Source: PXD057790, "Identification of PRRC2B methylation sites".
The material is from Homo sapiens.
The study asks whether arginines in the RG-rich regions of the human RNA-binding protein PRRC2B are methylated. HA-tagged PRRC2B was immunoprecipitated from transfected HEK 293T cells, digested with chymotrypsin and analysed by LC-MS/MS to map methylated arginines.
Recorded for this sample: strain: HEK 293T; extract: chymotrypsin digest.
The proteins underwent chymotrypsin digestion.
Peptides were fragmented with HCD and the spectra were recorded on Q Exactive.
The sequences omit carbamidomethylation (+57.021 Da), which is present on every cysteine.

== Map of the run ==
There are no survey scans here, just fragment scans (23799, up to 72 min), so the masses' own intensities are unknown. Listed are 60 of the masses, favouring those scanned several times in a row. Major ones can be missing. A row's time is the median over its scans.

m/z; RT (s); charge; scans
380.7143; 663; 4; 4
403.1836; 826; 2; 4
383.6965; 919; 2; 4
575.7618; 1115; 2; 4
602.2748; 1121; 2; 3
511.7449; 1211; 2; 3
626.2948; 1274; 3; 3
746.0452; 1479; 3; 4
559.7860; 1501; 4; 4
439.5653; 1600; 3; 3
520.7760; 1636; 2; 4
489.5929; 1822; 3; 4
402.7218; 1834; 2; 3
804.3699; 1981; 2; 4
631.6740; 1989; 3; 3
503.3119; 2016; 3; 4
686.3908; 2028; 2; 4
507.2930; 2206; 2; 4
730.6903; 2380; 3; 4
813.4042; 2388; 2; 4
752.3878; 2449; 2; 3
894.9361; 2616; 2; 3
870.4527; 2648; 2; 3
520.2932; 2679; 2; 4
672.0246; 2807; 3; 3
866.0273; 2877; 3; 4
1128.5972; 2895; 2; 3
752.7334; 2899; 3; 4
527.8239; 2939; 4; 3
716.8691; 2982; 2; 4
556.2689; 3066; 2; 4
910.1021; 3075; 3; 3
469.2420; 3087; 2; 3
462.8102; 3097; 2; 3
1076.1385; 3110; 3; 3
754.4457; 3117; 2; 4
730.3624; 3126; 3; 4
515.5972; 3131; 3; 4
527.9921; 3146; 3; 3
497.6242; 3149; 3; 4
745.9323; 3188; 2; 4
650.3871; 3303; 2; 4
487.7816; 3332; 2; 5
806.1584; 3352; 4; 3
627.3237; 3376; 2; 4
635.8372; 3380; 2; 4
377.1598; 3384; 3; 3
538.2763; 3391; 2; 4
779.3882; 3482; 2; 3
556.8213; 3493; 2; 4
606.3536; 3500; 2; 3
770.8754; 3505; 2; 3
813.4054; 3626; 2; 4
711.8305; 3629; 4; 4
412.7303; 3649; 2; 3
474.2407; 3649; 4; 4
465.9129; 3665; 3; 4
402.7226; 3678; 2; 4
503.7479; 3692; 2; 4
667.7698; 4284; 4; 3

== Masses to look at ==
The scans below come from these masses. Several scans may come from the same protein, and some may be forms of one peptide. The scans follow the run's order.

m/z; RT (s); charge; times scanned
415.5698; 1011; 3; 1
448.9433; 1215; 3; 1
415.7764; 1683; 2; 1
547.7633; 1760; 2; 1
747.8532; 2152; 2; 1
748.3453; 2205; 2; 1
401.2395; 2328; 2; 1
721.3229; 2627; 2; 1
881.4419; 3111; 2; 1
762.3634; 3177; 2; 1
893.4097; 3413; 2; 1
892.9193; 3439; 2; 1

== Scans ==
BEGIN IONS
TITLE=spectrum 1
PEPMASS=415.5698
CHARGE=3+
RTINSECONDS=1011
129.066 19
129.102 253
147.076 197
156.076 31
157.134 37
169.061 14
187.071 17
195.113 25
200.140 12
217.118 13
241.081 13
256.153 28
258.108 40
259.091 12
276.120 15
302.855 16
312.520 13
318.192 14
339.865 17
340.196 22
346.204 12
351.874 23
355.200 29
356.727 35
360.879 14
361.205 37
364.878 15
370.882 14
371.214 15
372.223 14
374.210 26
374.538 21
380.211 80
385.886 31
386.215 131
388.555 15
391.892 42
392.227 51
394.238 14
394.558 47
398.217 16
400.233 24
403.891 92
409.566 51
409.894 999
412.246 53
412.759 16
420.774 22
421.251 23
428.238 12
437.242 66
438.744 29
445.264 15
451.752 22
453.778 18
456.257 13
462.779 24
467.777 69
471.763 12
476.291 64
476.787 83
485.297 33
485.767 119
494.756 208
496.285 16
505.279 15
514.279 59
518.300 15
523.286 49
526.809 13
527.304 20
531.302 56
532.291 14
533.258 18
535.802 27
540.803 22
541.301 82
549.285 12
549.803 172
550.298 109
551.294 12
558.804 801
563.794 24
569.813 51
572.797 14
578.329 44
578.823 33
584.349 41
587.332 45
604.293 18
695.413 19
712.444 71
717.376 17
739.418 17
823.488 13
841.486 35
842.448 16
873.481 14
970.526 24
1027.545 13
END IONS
Fragment ions:
129.066,y2-H2O
129.102,b2^2
147.076,y2
169.061,EG-H2O internal
187.071,EG internal
200.140,AK internal
241.081,EE-H2O internal
256.153,b4-NH3^2
258.108,y3-H2O
259.091,EE internal
276.120,y3
355.200,b3-NH3
356.727,b6^2
372.223,b3
400.233,KDR internal
409.566,precursor-H2O^3
409.894,precursor-NH3^3
420.774,b7^2
428.238,y8-H2O^2
437.242,y8^2
456.257,DRIA internal
476.291,b8-H2O^2
476.787,b8-NH3^2
485.297,b8^2
494.756,y9^2
533.258,y5
541.301,b9-NH3^2
549.803,y10-H2O^2
558.804,y10^2
569.813,b10-NH3^2
578.329,b10^2
604.293,y6
695.413,b6-NH3
712.444,b6
717.376,y7
873.481,y8
Proposed peptides:
* KKDRIAKEEGA: 99%
From: Large ribosomal subunit protein uL3 (RPL3, P39023)

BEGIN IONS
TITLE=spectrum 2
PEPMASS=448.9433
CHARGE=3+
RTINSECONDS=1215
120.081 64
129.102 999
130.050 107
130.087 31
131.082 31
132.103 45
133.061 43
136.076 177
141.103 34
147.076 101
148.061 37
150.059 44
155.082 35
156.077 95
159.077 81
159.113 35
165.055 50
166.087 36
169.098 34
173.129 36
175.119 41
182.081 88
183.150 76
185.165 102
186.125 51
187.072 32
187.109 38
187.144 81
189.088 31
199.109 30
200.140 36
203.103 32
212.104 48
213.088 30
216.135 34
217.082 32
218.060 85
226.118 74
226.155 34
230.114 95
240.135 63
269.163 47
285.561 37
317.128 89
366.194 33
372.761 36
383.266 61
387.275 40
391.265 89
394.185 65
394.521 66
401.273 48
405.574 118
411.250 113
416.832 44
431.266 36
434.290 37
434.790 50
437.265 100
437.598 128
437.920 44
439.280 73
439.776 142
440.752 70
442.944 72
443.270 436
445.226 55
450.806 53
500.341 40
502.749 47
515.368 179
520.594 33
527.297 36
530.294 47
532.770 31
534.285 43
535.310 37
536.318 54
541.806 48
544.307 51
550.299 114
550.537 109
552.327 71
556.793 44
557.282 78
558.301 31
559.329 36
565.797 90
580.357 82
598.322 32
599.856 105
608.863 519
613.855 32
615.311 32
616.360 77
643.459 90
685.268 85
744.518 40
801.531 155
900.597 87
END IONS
Fragment ions:
132.103,y1
169.098,b2-NH3
186.125,b2
317.128,GCV internal
372.761,y6^2
387.275,y3
401.273,y7^2
442.944,precursor-H2O^3
443.270,precursor-NH3^3
445.226,b4
450.806,y8^2
500.341,y9^2
515.368,y4
580.357,y10^2
599.856,y11-H2O^2
608.863,y11^2
643.459,y5
744.518,y6
801.531,y7
900.597,y8
Proposed peptides:
* KGCVVGTKKRVL: 99%
From: Large ribosomal subunit protein uL3 (RPL3, P39023)

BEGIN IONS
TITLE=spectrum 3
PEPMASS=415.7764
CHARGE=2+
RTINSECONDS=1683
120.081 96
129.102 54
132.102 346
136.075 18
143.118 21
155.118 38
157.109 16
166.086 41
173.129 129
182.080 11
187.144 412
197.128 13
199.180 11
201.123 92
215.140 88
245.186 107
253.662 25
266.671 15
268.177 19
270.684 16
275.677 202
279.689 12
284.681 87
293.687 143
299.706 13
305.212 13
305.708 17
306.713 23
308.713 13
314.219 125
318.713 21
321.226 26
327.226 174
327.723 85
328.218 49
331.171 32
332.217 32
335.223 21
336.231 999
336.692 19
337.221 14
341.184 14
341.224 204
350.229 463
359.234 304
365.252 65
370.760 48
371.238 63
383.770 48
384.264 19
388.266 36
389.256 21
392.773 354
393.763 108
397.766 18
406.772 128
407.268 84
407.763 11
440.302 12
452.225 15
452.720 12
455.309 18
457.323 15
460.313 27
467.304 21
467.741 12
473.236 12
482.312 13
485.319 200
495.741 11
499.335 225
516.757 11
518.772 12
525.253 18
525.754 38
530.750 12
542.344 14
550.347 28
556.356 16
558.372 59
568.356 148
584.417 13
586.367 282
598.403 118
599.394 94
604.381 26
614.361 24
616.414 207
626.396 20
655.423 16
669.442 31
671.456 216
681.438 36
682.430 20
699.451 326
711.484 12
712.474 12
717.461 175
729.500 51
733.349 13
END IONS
Fragment ions:
132.102,y1
173.129,SL-CO internal
187.144,a2
197.128,b2-H2O
201.123,SL internal
215.140,b2
245.186,y2
284.681,b5-H2O^2
293.687,b5^2
299.706,y5-H2O^2
308.713,y5^2
332.217,y3
341.224,b6-H2O^2
350.229,b6^2
365.252,y6^2
371.238,b3
406.772,precursor-H2O^2
407.268,precursor-NH3^2
460.313,y4
482.312,b4-NH3
485.319,LRKS internal
499.335,b4
558.372,a5
568.356,b5-H2O
586.367,b5
598.403,y5-H2O
616.414,y5
671.456,a6
681.438,b6-H2O
682.430,b6-NH3
699.451,b6
711.484,y6-H2O
712.474,y6-NH3
729.500,y6
Proposed peptides:
* TLRKSLL: 90%
From: Large ribosomal subunit protein uL3 (RPL3, P39023) (or a close relative)

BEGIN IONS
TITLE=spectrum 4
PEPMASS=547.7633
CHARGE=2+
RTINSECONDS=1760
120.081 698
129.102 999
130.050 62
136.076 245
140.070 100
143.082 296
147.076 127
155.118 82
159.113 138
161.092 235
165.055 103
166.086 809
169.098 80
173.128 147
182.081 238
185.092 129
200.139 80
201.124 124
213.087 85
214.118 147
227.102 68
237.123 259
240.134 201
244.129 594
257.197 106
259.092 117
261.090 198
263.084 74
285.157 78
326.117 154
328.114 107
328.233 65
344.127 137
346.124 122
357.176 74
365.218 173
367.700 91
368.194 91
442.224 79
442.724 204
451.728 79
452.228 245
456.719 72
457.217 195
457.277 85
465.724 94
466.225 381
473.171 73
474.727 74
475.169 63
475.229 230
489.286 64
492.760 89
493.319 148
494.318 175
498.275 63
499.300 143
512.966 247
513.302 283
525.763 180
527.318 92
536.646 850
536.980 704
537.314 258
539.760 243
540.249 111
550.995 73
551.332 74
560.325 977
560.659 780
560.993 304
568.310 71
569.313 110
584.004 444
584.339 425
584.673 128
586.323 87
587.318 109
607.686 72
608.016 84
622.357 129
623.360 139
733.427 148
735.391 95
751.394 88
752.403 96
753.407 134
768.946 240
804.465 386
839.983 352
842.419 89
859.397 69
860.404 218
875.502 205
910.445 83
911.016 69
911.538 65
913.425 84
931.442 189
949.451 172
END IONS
Fragment ions:
120.081,Imm-F
166.086,y1
185.092,a2
213.087,b2
237.123,y2
326.117,b3-H2O
344.127,b3
365.218,y3
473.171,b4
493.319,y4
622.357,y5
751.394,y6
Proposed peptides:
* (pyro)-QTMEEKKAF: 90%
From: Large ribosomal subunit protein uL3 (RPL3, P39023)

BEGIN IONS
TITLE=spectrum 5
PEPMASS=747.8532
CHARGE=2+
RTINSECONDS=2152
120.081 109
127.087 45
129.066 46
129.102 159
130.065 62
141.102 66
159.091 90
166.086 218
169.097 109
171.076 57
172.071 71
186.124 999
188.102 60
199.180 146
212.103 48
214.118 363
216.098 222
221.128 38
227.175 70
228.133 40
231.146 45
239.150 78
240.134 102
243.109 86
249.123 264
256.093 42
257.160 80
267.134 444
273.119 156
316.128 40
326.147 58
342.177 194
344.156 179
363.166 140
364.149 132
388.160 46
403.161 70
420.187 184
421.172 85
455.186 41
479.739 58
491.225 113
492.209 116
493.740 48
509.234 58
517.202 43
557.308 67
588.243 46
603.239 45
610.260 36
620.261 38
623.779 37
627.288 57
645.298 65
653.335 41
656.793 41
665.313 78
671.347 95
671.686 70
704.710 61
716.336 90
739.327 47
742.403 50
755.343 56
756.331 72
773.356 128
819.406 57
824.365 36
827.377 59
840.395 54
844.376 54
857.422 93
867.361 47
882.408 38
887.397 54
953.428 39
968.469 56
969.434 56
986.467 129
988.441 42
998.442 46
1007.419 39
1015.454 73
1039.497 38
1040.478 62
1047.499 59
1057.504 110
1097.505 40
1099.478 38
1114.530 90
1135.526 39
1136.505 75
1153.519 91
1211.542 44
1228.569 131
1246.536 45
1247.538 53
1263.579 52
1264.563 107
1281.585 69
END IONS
Fragment ions:
120.081,Imm-F
129.066,AG internal
159.091,Imm-W
166.086,y1
172.071,GN internal
186.124,a2
188.102,NT-CO internal
214.118,b2
216.098,NT internal
228.133,VQ internal
243.109,AGN internal
249.123,y2-H2O
257.160,QK internal
267.134,y2
273.119,GNT internal
316.128,WE internal
342.177,b3
344.156,AGNT internal
363.166,y3-H2O
364.149,y3-NH3
388.160,SNW internal
420.187,y4-H2O
421.172,y4-NH3
491.225,y5-H2O
492.209,y5-NH3
493.740,b8^2
509.234,y5
517.202,SNWE internal
557.308,b5
620.261,y6-H2O
653.335,b6-H2O
656.793,b12-NH3^2
665.313,b12^2
671.347,b6
824.365,y7
840.395,b7-NH3
857.422,b7
969.434,b8-NH3
986.467,b8
1007.419,y9-H2O
1039.497,b9-H2O
1040.478,b9-NH3
1057.504,b9
1097.505,b10-NH3
1114.530,b10
1135.526,y10-H2O
1136.505,y10-NH3
1153.519,y10
1211.542,b11-NH3
1228.569,b11
1263.579,y11-H2O
1264.563,y11-NH3
1281.585,y11
Proposed peptides:
* NVQKSNWEAGNTF: 99%

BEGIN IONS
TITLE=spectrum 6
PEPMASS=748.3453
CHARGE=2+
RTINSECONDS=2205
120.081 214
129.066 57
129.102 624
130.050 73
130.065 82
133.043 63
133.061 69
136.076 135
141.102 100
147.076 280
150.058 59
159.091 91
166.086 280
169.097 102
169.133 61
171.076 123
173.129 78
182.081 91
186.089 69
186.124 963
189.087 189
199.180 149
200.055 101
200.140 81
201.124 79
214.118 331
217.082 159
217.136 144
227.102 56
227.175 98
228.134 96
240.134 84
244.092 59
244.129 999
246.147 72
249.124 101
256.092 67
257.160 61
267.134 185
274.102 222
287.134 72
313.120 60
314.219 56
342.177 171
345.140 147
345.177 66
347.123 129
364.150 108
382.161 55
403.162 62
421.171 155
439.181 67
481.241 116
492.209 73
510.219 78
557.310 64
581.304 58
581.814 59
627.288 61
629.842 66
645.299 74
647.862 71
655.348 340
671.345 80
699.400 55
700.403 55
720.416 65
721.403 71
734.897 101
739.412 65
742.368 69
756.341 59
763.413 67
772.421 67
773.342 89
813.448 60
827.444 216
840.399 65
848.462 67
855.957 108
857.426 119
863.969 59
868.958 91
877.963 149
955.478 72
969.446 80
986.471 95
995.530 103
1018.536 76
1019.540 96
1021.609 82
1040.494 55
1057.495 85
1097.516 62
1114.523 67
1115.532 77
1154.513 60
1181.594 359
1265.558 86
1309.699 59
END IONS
Relative to scan 5, the neutral mass is about 0.98 Da heavier. Recurring here: that scan's b3, b6, b7, b8, b9, b10, y1 and y2. Moved by the same mass: that scan's y5 to 510.219, y10 to 1154.513.
Fragment ions:
120.081,Imm-F
159.091,Imm-W
166.086,y1
186.124,a2
214.118,b2
244.092,AGN(deam) internal
249.124,y2-H2O
256.092,GN(deam)T-H2O internal
267.134,y2
274.102,GN(deam)T internal
342.177,b3
345.140,AGN(deam)T internal
364.150,y3-H2O
382.161,y3
421.171,y4-H2O
439.181,y4
492.209,y5-H2O
510.219,y5
671.345,b6
840.399,b7-NH3
857.426,b7
969.446,b8-NH3
986.471,b8
1057.495,b9
1114.523,b10
1115.532,b10 iso1
1154.513,y10
Proposed peptides:
* NVQKSNWEAGN(deam)TF: 99%

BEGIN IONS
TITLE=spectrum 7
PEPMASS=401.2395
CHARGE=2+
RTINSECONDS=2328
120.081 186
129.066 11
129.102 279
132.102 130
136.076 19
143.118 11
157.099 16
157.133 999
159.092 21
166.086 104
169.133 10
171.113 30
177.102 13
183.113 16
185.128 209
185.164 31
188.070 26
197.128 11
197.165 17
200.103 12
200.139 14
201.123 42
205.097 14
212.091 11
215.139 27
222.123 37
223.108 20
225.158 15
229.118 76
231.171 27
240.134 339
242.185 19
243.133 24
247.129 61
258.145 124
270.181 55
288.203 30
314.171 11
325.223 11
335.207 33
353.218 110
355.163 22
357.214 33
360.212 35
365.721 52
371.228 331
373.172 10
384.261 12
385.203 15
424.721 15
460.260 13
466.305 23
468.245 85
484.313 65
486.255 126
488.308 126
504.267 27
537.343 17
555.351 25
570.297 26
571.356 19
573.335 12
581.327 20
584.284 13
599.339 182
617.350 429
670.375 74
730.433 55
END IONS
Fragment ions:
132.102,y1
157.133,a2
185.128,b2
215.139,LE-CO internal
229.118,y2-H2O
240.134,EK-H2O internal
242.185,KI internal
243.133,LE internal
247.129,y2
258.145,EK internal
314.171,b3
353.218,LEK-H2O internal
357.214,KID internal
360.212,y3
365.721,y6^2
371.228,LEK internal
484.313,LEKI internal
486.255,EKID internal
488.308,y4
537.343,b5-H2O
555.351,b5
599.339,y5-H2O
617.350,y5
670.375,b6
730.433,y6
Proposed peptides:
* ALEKIDL: 99%
From: Large ribosomal subunit protein uL3 (RPL3, P39023)

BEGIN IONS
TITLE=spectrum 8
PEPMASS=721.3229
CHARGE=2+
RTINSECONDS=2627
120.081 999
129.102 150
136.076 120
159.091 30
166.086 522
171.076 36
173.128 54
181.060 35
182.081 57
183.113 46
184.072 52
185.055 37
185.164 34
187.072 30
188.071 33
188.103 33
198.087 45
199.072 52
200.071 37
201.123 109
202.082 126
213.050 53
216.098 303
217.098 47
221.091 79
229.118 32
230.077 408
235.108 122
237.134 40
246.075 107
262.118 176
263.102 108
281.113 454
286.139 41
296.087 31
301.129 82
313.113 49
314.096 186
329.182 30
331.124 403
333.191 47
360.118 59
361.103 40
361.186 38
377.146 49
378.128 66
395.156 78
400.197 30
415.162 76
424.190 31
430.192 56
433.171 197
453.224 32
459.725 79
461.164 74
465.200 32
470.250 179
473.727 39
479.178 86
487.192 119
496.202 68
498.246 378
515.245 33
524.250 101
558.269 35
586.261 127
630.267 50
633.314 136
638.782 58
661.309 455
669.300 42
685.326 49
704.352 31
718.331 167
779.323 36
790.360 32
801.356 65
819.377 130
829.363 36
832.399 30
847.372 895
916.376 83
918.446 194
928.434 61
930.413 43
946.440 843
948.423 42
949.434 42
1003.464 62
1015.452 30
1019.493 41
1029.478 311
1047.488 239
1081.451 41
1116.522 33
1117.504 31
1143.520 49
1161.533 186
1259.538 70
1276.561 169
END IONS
Fragment ions:
120.081,Imm-F
136.076,Imm-Y
166.086,y1
173.128,VT-CO internal
183.113,VT-H2O internal
187.072,GE internal
188.103,TN-CO internal
198.087,TN-H2O internal
201.123,VT internal
202.082,ND-CO internal
216.098,TN internal
217.098,TN internal iso1
221.091,YG internal
229.118,EV internal
230.077,ND internal
237.134,VH internal
262.118,b3
263.102,y2-H2O
281.113,y2
286.139,GEV internal
301.129,HY internal
313.113,TND-H2O internal
331.124,TND internal
333.191,a4
361.186,b4
377.146,y3-H2O
378.128,y3-NH3
395.156,y3
400.197,VHY internal
424.190,b8^2
430.192,VTND internal
470.250,a5
473.727,b9^2
479.178,y4-NH3
487.192,HYGE internal
496.202,y4
498.246,b5
515.245,b10-H2O^2
524.250,b10^2
630.267,b12-NH3^2
633.314,a6
638.782,b12^2
661.309,b6
718.331,b7
819.377,a8
829.363,b8-H2O
847.372,b8
918.446,a9
928.434,b9-H2O
946.440,b9
1019.493,a10
1029.478,b10-H2O
1047.488,b10
1081.451,y9
1143.520,b11-H2O
1161.533,b11
1259.538,b12-NH3
1276.561,b12
Proposed peptides:
* GGFVHYGEVTNDF: 99%
From: Large ribosomal subunit protein uL3 (RPL3, P39023)

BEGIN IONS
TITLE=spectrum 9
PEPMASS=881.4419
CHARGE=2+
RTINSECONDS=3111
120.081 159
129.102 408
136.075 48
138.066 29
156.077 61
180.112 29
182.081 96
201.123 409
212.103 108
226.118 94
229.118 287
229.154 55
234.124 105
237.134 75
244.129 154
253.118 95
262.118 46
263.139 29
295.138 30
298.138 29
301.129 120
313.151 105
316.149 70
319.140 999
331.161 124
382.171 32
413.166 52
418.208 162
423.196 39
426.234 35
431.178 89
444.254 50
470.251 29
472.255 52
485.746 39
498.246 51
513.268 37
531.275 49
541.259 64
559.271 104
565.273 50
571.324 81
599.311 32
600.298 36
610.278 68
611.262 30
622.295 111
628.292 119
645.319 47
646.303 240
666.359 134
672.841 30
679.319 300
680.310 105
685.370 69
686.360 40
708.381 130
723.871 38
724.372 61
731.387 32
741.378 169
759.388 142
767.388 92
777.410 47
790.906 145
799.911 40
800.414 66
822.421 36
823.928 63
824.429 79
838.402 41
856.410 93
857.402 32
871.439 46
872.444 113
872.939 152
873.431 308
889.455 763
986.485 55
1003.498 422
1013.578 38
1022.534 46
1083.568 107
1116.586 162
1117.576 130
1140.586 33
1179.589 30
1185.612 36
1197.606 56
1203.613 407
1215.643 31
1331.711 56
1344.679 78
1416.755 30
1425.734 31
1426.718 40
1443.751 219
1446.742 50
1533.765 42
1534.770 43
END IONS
Fragment ions:
120.081,Imm-F
136.075,Imm-Y
182.081,y1
201.123,a2
212.103,NP internal
229.118,b2
237.134,VH internal
244.129,DK internal
262.118,GGF internal
298.138,b3-H2O
301.129,y2-H2O
313.151,SDK-H2O internal
316.149,b3
319.140,y2
331.161,SDK internal
413.166,b4-H2O
418.208,y3
431.178,b4
472.255,PLGGF internal
485.746,b9^2
531.275,a5
541.259,b5-H2O
559.271,b5
565.273,y4
571.324,PLGGFV internal
599.311,b12^2
622.295,y5
628.292,b6-H2O
646.303,b6
666.359,y12^2
672.841,b13^2
679.319,y6
723.871,y13^2
724.372,y13^2 iso1
731.387,a7
741.378,b7-H2O
759.388,b7
767.388,y14^2
790.906,b15^2
823.928,y15^2
824.429,y15^2 iso1
856.410,b8-NH3
872.444,precursor-H2O^2
872.939,precursor-H2O^2 iso1
873.431,b8
889.455,y8
1003.498,y9
1083.568,b10
1116.586,y10
1140.586,b11
1179.589,b12-H2O
1185.612,y11-H2O
1197.606,b12
1203.613,y11
1331.711,y12
1344.679,b13
1425.734,b14-H2O
1426.718,b14-NH3
1443.751,b14
1446.742,y13
1533.765,y14
1534.770,y14 iso1
Proposed peptides:
* DLSDKSINPLGGFVHY: 99%
From: Large ribosomal subunit protein uL3 (RPL3, P39023)

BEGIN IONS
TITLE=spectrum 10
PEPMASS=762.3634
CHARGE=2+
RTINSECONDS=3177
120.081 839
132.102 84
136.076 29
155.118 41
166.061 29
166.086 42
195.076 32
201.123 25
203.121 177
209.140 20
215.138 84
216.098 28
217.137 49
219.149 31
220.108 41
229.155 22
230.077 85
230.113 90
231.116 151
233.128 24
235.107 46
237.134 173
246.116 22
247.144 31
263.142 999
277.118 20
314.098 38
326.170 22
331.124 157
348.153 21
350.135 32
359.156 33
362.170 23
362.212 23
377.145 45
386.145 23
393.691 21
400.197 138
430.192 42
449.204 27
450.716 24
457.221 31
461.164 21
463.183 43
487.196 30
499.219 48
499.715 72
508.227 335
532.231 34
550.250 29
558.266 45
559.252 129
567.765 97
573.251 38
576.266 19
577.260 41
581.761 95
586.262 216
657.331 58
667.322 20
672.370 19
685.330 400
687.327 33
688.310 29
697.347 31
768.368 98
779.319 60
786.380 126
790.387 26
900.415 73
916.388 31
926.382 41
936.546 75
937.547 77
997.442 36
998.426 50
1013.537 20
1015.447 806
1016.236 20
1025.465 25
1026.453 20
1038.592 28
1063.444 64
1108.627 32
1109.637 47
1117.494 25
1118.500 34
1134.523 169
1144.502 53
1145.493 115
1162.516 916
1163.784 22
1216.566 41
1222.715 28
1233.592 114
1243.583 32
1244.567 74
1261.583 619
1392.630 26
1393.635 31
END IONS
Fragment ions:
120.081,Imm-F
132.102,y1
136.076,Imm-Y
201.123,VT internal
203.121,VM-CO internal
209.140,a2
216.098,TN internal
219.149,FV-CO internal
230.077,ND internal
231.116,VM internal
237.134,b2
247.144,FV internal
263.142,y2
331.124,TND internal
350.135,YGE internal
362.170,DFV internal
362.212,y3
377.145,NDF internal
393.691,b7^2
400.197,b3
430.192,VTND internal
449.204,YGEV internal
450.716,b8^2
457.221,b4
487.196,HYGE internal
499.219,b9-H2O^2
499.715,b9-NH3^2
508.227,b9^2
558.266,a5
573.251,b10-NH3^2
581.761,b10^2
586.262,b5
657.331,a6
667.322,b6-H2O
685.330,b6
768.368,b7-H2O
786.380,b7
900.415,b8
997.442,b9-H2O
998.426,b9-NH3
1015.447,b9
1134.523,a10
1144.502,b10-H2O
1145.493,b10-NH3
1162.516,b10
1233.592,a11
1243.583,b11-H2O
1244.567,b11-NH3
1261.583,b11
1392.630,b12
1393.635,b12 iso1
Proposed peptides:
* VHYGEVTNDFVML: 99%
From: Large ribosomal subunit protein uL3 (RPL3, P39023)

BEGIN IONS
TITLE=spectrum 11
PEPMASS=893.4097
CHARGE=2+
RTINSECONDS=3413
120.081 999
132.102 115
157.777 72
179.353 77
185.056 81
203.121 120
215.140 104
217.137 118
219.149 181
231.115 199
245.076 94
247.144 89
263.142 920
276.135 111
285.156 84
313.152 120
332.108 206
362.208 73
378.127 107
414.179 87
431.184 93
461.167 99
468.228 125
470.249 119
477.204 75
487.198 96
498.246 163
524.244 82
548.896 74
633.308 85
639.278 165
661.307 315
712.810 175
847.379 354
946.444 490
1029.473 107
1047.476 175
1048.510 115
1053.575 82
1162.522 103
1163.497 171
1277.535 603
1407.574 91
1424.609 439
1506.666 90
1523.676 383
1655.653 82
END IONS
Relative to scan 10, the neutral mass is about 262.09 Da heavier. The peaks in common include that scan's y1, y2 and y3. Shifted by that mass, divided by the ion's charge: scan 10's b8 to 1162.522 (b11 here), b9 to 1277.535 (b12 here), b9^2 to 639.278 (b12^2 here), b10 to 1424.609 (b13 here), b10^2 to 712.810 (b13^2 here).
Fragment ions:
120.081,Imm-F
132.102,y1
203.121,VM-CO internal
219.149,FV-CO internal
231.115,VM internal
247.144,FV internal
263.142,y2
332.108,TN(deam)D internal
362.208,y3
378.127,N(deam)DF internal
470.249,a5
498.246,b5
524.244,b10^2
639.278,b12^2
661.307,b6
712.810,b13^2
847.379,b8
946.444,b9
1029.473,b10-H2O
1047.476,b10
1162.522,b11
1277.535,b12
1407.574,b13-NH3
1424.609,b13
1506.666,b14-NH3
1523.676,b14
Proposed peptides:
* GGFVHYGEVTN(deam)DFVML: 98%
From: Large ribosomal subunit protein uL3 (RPL3, P39023)

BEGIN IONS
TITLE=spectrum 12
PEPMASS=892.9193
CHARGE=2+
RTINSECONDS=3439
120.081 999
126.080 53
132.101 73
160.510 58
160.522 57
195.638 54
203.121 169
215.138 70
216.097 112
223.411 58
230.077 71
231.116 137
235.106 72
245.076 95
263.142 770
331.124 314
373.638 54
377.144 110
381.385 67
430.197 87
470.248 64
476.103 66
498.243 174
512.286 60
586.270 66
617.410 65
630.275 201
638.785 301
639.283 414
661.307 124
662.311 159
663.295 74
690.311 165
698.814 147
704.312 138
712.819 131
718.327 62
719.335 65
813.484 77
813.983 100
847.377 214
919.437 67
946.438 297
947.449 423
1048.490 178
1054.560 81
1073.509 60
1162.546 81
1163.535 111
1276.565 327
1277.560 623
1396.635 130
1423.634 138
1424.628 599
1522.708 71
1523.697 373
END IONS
Against scan 11, the neutral mass is about 0.98 Da lighter. Shared peaks include scan 11's b5, b6, b8, b9, y1 and y2. Shifted by that mass, divided by the ion's charge: scan 11's b12 to 1276.565, b12^2 to 638.785, b13 to 1423.634, b14 to 1522.708.
Fragment ions:
120.081,Imm-F
132.101,y1
203.121,VM-CO internal
216.097,TN internal
230.077,ND internal
231.116,VM internal
263.142,y2
331.124,TND internal
377.144,NDF internal
470.248,a5
498.243,b5
630.275,b12-NH3^2
638.785,b12^2
639.283,b12^2 iso1
661.307,b6
704.312,y12-NH3^2
712.819,y12^2
718.327,b7
847.377,b8
946.438,b9
1276.565,b12
1423.634,b13
1424.628,y12
1522.708,b14
1523.697,y13
Proposed peptides:
* GGFVHYGEVTNDFVML: 99%
From: Large ribosomal subunit protein uL3 (RPL3, P39023)

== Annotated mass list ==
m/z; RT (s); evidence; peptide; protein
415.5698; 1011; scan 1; KKDRIAKEEGA; RPL3
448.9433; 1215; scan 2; KGCVVGTKKRVL; RPL3
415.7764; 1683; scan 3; TLRKSLL; RPL3 (or a close relative)
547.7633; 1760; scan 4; (pyro)-QTMEEKKAF; RPL3
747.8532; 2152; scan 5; NVQKSNWEAGNTF; -
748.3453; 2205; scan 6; NVQKSNWEAGN(deam)TF; -
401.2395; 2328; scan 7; ALEKIDL; RPL3
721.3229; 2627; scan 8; GGFVHYGEVTNDF; RPL3
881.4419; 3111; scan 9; DLSDKSINPLGGFVHY; RPL3
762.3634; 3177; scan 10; VHYGEVTNDFVML; RPL3
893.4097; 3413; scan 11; GGFVHYGEVTN(deam)DFVML; RPL3
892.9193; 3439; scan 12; GGFVHYGEVTNDFVML; RPL3

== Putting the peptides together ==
- Scans 1, 2, 3, 4, 7, 8, 9, 10, 11 and 12: 9 peptides of Large ribosomal subunit protein uL3 (RPL3, P39023). These scans cover residues 308-352, 359-365, 380-388 and 393-403 of its 403 residues. 1 of the peptides could also come from a close relative.